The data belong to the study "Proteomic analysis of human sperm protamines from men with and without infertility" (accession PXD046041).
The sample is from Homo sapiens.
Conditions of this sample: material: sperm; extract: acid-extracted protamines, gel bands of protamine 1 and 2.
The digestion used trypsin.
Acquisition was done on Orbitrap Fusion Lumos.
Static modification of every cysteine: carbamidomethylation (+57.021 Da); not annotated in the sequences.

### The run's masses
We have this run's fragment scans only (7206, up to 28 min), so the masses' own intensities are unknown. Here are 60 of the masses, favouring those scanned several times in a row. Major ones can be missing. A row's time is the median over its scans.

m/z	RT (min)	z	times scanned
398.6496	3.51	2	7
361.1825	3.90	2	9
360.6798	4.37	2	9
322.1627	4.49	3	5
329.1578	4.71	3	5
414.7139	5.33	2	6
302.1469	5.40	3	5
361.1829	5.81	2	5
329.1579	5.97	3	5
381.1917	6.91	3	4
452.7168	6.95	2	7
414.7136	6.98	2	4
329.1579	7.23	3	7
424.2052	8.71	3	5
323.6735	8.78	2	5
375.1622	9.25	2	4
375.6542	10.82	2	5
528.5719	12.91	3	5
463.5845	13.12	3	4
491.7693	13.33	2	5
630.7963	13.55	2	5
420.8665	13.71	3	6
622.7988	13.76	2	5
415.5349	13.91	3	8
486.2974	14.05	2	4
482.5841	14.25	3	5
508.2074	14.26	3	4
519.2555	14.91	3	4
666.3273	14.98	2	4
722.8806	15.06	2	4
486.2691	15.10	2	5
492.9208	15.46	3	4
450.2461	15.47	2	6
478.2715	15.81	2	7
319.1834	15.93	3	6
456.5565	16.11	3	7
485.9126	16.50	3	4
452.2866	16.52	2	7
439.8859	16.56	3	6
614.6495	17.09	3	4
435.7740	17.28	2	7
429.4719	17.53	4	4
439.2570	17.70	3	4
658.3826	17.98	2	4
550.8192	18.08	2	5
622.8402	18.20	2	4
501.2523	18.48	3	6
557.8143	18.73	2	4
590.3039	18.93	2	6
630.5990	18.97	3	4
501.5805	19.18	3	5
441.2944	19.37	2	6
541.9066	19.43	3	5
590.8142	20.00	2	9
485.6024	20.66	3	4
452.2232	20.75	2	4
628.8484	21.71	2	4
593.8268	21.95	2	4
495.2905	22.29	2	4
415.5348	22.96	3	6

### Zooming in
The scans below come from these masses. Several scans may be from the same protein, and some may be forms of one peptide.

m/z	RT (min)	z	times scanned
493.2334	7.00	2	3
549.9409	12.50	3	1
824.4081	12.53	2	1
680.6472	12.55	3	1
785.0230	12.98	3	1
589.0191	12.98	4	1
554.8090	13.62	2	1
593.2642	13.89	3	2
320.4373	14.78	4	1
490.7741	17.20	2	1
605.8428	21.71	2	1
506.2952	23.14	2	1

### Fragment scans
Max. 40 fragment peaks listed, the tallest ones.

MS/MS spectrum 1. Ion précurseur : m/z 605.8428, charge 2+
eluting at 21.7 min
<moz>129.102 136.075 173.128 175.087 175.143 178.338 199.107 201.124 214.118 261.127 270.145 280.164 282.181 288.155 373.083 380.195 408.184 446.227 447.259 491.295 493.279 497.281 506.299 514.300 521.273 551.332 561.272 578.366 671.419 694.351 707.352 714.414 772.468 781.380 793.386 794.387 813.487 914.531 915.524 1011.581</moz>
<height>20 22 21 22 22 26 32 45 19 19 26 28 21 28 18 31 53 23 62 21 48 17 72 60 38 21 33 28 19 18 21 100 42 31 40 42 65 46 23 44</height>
Call: AGAPTVSLPELR
Probability correct: 0.90
Lower-ranked matches: nothing close
Protein: Thiosulfate:glutathione sulfurtransferase (TSTD1, Q8NFU3)
Assigned peaks: y4 at 514.300, y6 at 714.414, y7 at 813.487, y8 at 914.531, y9 at 1011.581, y9²⁺ at 506.299, b6 at 497.281, b5-H2O at 380.195, int(APT) at 270.145, int(TVS) at 288.155

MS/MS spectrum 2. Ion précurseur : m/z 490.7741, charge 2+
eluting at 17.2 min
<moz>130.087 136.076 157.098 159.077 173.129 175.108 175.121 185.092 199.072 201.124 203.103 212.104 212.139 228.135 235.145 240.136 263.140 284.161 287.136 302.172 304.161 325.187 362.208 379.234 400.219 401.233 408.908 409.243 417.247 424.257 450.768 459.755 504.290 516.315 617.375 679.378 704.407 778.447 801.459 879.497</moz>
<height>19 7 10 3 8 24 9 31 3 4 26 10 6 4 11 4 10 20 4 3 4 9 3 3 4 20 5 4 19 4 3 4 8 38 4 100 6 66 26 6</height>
Call: TTVGVAYAAK
Probability correct: 0.65
Lower-ranked matches: something else [0.35]
Protein: Putative cytochrome b-c1 complex subunit Rieske-like protein 1 (UQCRFS1P1, P0C7P4) (or a close relative), if the peptide is right
Assigned peaks: y7 at 679.378, y8 at 778.447, y9 at 879.497, b2 at 203.103, b3 at 302.172, y1-NH3 at 130.087, y2-NH3 at 201.124, b2-H2O at 185.092, b3-H2O at 284.161, a2 at 175.108, int(VG) at 157.098, int(GVA) at 228.135, imm Y at 136.076

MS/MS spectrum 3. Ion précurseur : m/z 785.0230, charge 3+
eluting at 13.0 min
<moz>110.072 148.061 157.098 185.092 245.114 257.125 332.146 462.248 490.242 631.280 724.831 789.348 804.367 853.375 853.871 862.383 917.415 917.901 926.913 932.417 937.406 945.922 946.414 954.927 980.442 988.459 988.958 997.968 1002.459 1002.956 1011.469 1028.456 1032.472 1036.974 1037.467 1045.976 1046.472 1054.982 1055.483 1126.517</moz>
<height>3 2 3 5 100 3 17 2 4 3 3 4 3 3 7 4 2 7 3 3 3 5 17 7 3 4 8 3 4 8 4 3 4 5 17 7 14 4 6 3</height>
Call: QQLHGQEQGHHGQEEQGLSPE
Probability correct: 0.90
Lower-ranked matches: nothing close
Protein: Protamine-2 (PRM2, P04554)
Assigned peaks: y1 at 148.061, y2 at 245.114, y3 at 332.146, b2 at 257.125, b15²⁺ at 862.383, b17²⁺ at 954.927, b18²⁺ at 1011.469, b19²⁺ at 1054.982, b4-NH3 at 490.242, b7-NH3 at 804.367, b8-NH3 at 932.417, b9-H2O at 988.459, b13-NH3²⁺ at 724.831, b14-NH3²⁺ at 789.348, b15-H2O²⁺ at 853.375, b15-NH3²⁺ at 853.871, b16-H2O²⁺ at 917.415, b16-NH3²⁺ at 917.901, b17-H2O²⁺ at 945.922, b17-NH3²⁺ at 946.414, b18-H2O²⁺ at 1002.459, b18-NH3²⁺ at 1002.956, b19-H2O²⁺ at 1045.976, b19-NH3²⁺ at 1046.472, int(SP-CO) at 157.098, int(SP) at 185.092, imm H at 110.072, b19²⁺ M+1 at 1055.483

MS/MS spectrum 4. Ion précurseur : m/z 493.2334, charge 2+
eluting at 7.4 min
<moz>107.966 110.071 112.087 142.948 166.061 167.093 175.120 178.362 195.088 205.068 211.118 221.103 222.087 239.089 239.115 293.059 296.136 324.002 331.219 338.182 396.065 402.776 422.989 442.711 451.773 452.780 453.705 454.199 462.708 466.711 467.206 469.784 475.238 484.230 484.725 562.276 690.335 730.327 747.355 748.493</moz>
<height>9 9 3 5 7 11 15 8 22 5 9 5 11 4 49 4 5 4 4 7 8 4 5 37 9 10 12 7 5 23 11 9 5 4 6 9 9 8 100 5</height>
Call: THGQSHYR
Probability correct: 0.99
Lower-ranked matches: nothing close
Protein: Protamine-2 (PRM2, P04554)
Assigned peaks: y1 at 175.120, y2 at 338.182, y3 at 475.238, y4 at 562.276, y5 at 690.335, y6 at 747.355, y7²⁺ at 442.711, b2 at 239.115, b3 at 296.136, y6-NH3 at 730.327, b2-H2O at 221.103, a2 at 211.118, p-H2O²⁺ at 484.230, p-NH3²⁺ at 484.725, int(HG-CO) at 167.093, int(HG) at 195.088, imm H at 110.071, imm R-NH3 at 112.087

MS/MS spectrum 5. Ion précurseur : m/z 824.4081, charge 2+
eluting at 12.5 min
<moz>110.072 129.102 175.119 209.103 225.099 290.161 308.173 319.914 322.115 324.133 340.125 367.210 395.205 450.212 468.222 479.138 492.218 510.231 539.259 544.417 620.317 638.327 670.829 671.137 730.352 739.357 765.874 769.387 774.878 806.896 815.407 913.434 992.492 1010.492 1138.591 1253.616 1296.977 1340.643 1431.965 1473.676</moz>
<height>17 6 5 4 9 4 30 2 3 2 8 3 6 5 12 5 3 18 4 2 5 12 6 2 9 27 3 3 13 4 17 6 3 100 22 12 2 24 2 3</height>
Call: VAHSDKPGSTSTASFR
Probability correct: 0.99
Lower-ranked matches: nothing close
Protein: Vesicle-associated membrane protein-associated protein A (VAPA, Q9P0L0)
Assigned peaks: y1 at 175.119, y7 at 769.387, y9 at 913.434, y10 at 1010.492, y11 at 1138.591, y12 at 1253.616, y13 at 1340.643, y13²⁺ at 670.829, y14²⁺ at 739.357, y15²⁺ at 774.878, b3 at 308.173, b4 at 395.205, b5 at 510.231, b6 at 638.327, y10-H2O at 992.492, y14-H2O²⁺ at 730.352, y15-H2O²⁺ at 765.874, b3-H2O at 290.161, b5-H2O at 492.218, b6-H2O at 620.317, a4 at 367.210, p-H2O²⁺ at 815.407, int(AH) at 209.103, int(HS) at 225.099, int(HSD-H2O) at 322.115, int(HSD) at 340.125, int(HSDK) at 468.222, imm H at 110.072

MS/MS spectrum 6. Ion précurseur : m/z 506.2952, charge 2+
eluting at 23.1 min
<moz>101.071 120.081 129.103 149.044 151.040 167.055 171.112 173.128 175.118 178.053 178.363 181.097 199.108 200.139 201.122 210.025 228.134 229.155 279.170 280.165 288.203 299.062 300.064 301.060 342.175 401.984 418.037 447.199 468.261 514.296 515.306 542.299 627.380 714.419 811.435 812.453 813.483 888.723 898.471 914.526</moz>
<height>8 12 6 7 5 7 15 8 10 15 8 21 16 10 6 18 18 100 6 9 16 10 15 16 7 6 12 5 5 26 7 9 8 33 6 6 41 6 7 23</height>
Relative to scan 1, this peptide measures about 199.10 Da lighter. Recurring here: that scan's y4, y6, y7 and y8.
Call: PTVSLPELR
Probability correct: 0.99
Lower-ranked matches: nothing close
Protein: Thiosulfate:glutathione sulfurtransferase (TSTD1, Q8NFU3)
Assigned peaks: y1 at 175.118, y2 at 288.203, y4 at 514.296, y5 at 627.380, y6 at 714.419, y7 at 813.483, y8 at 914.526, b2 at 199.108, b2-H2O at 181.097, b3-H2O at 280.165, a2 at 171.112

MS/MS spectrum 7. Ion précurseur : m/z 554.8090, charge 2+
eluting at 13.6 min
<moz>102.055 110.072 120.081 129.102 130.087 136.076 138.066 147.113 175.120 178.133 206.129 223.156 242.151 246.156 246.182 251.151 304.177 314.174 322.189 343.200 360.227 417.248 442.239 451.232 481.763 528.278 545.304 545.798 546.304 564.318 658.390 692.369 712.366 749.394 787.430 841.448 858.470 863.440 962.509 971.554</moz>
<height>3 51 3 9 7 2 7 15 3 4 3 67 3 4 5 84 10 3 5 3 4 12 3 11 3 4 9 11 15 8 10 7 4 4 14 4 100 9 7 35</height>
Call: HLAEIQGNVK
Probability correct: 0.99
Lower-ranked matches: nothing close
Protein: Testis-specific gene 10 protein (TSGA10, Q9BZW7)
Assigned peaks: y1 at 147.113, y2 at 246.182, y3 at 360.227, y4 at 417.248, y5 at 545.304, y6 at 658.390, y7 at 787.430, y8 at 858.470, y9 at 971.554, b2 at 251.151, b3 at 322.189, b4 at 451.232, b5 at 564.318, b6 at 692.369, b7 at 749.394, b8 at 863.440, b9 at 962.509, b9²⁺ at 481.763, y1-H2O at 129.102, y1-NH3 at 130.087, y3-NH3 at 343.200, y5-NH3 at 528.278, y8-NH3 at 841.448, b3-H2O at 304.177, a2 at 223.156, p-H2O²⁺ at 545.798, p-NH3²⁺ at 546.304, int(IQ) at 242.151, int(LAE) at 314.174, imm E at 102.055, imm H at 110.072

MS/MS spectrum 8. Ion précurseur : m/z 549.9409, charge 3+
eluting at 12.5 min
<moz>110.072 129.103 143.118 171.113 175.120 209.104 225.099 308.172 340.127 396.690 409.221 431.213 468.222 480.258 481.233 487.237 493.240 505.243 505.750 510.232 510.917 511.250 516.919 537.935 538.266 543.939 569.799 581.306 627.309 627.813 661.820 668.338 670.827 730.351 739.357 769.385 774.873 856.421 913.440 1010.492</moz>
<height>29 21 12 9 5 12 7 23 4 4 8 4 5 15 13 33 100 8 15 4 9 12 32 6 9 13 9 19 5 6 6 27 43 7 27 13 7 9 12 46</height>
Same neutral mass as scan 5, at another charge and at about the same time. Recurring here: that scan's b5, y1, y7, y9, y10, y13²⁺, y14²⁺ and y15²⁺.
Call: VAHSDKPGSTSTASFR
Probability correct: 0.99
Lower-ranked matches: nothing close
Protein: Vesicle-associated membrane protein-associated protein A (VAPA, Q9P0L0)
Assigned peaks: y1 at 175.120, y3 at 409.221, y4 at 480.258, y5 at 581.306, y6 at 668.338, y7 at 769.385, y8 at 856.421, y9 at 913.440, y10 at 1010.492, y10²⁺ at 505.750, y11²⁺ at 569.799, y12²⁺ at 627.309, y13²⁺ at 670.827, y14²⁺ at 739.357, y14³⁺ at 493.240, y15²⁺ at 774.873, y15³⁺ at 516.919, b2 at 171.113, b3 at 308.172, b5 at 510.232, y13-H2O²⁺ at 661.820, y14-H2O²⁺ at 730.351, b9-H2O²⁺ at 431.213, a2 at 143.118, p-H2O³⁺ at 543.939, int(AH) at 209.104, int(HS) at 225.099, int(HSD) at 340.127, int(HSDK) at 468.222, imm H at 110.072, y12²⁺ M+1 at 627.813

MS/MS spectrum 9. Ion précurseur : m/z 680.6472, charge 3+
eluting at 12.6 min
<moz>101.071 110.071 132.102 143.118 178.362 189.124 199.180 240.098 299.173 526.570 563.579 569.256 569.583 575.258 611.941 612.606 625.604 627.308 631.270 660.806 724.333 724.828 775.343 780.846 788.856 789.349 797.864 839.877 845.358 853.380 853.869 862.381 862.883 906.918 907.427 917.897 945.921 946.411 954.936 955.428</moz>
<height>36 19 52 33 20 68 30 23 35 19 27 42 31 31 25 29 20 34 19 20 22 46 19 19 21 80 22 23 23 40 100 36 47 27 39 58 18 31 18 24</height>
Call: QQLHGQEQGHHGQEEQGL
Probability correct: 0.80
Lower-ranked matches: something else [0.20]
Protein: Protamine-2 (PRM2, P04554), if the peptide is right
Assigned peaks: y1 at 132.102, y2 at 189.124, y5 at 575.258, b14²⁺ at 797.864, b15²⁺ at 862.381, b17²⁺ at 954.936, y3-H2O at 299.173, b2-NH3 at 240.098, b12-NH3²⁺ at 660.806, b13-H2O²⁺ at 724.333, b13-NH3²⁺ at 724.828, b14-H2O²⁺ at 788.856, b14-NH3²⁺ at 789.349, b15-H2O²⁺ at 853.380, b15-NH3²⁺ at 853.869, b16-NH3²⁺ at 917.897, b17-H2O²⁺ at 945.921, b17-NH3²⁺ at 946.411, a1 at 101.071, imm H at 110.071, b15²⁺ M+1 at 862.883

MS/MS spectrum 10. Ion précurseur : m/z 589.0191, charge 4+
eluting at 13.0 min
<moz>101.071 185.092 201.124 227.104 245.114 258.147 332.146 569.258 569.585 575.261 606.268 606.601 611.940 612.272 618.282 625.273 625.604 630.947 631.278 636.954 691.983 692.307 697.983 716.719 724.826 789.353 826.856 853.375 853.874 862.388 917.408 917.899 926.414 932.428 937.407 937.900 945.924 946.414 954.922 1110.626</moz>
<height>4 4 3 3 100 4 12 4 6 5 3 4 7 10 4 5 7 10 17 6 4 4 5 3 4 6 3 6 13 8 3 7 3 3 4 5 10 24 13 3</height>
Same neutral mass as scan 3, in a different charge state and at about the same time. Shared peaks include that scan's b15²⁺, b17²⁺, y2 and y3.
Call: QQLHGQEQGHHGQEEQGLSPE
Probability correct: 0.90
Lower-ranked matches: nothing close
Protein: Protamine-2 (PRM2, P04554)
Assigned peaks: y2 at 245.114, y3 at 332.146, b15²⁺ at 862.388, b15³⁺ at 575.261, b16²⁺ at 926.414, b17²⁺ at 954.922, b17³⁺ at 636.954, y2-H2O at 227.104, b8-NH3 at 932.428, b13-NH3²⁺ at 724.826, b14-NH3²⁺ at 789.353, b15-H2O²⁺ at 853.375, b15-NH3²⁺ at 853.874, b16-H2O²⁺ at 917.408, b16-NH3²⁺ at 917.899, b17-H2O²⁺ at 945.924, b17-NH3²⁺ at 946.414, a1 at 101.071, int(SP) at 185.092, int(LS) at 201.124, int(GLS) at 258.147

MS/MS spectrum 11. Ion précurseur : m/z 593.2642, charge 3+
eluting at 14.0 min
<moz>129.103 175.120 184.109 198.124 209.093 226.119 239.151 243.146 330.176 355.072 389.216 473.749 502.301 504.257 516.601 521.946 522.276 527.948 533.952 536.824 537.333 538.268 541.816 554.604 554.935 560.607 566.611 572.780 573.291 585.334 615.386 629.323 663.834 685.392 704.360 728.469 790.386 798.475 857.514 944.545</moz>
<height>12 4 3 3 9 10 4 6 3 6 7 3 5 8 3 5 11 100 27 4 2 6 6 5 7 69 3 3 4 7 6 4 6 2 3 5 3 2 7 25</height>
Call: VRS(ph)LS(ph)ERSHEVYR
Probability correct: 0.95
Lower-ranked matches: nothing close
Protein: Protamine-2 (PRM2, P04554)
Assigned peaks: y1 at 175.120, y6 at 790.386, y7²⁺ at 473.749, y8²⁺ at 538.268, y9-H3PO4²⁺ at 572.780, y10-H3PO4²⁺ at 629.323, b2-NH3 at 239.151, p-H3PO4³⁺ at 560.607

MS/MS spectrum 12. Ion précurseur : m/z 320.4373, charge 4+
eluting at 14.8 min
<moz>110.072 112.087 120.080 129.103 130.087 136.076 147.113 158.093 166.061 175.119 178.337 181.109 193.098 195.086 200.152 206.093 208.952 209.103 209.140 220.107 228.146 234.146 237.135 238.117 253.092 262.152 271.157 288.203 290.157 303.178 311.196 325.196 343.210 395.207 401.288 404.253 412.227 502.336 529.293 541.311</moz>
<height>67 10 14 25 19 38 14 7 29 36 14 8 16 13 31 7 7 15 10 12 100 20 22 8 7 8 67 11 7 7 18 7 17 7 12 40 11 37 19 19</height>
Call: RAPISDHTLLR
Probability correct: 0.99
Lower-ranked matches: nothing close
Protein: Transmembrane protein 89 (TMEM89, A2RUT3)
Assigned peaks: y1 at 175.119, y2 at 288.203, y3 at 401.288, y4 at 502.336, b2 at 228.146, b3 at 325.196, y1-NH3 at 158.093, y5-H2O²⁺ at 311.196, y7-H2O²⁺ at 412.227, a2 at 200.152, int(DH) at 253.092, imm H at 110.072, imm R-NH3 at 112.087

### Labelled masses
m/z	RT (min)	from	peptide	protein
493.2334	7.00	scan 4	THGQSHYR	PRM2
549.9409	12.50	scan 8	VAHSDKPGSTSTASFR	VAPA
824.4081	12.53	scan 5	VAHSDKPGSTSTASFR	VAPA
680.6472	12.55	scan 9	QQLHGQEQGHHGQEEQGL (uncertain)	PRM2, if the peptide is right
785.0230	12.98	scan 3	QQLHGQEQGHHGQEEQGLSPE	PRM2
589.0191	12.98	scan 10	QQLHGQEQGHHGQEEQGLSPE	PRM2
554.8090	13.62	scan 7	HLAEIQGNVK	TSGA10
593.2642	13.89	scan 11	VRS(ph)LS(ph)ERSHEVYR	PRM2
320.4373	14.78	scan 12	RAPISDHTLLR	TMEM89
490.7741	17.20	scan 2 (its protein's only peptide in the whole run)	TTVGVAYAAK (uncertain)	UQCRFS1P1 (or a close relative), if the peptide is right (rests on one peptide)
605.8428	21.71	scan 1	AGAPTVSLPELR	TSTD1
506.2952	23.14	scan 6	PTVSLPELR	TSTD1

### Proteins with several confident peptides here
- Scans 1 and 6: 2 peptides of Thiosulfate:glutathione sulfurtransferase (TSTD1, Q8NFU3). These scans cover residues 2-13 of its 115 residues.
- Scans 3, 4, 10 and 11: 3 peptides of Protamine-2 (PRM2, P04554). These scans cover residues 6-39 and 47-54 of its 102 residues. Scan 9 may belong here too.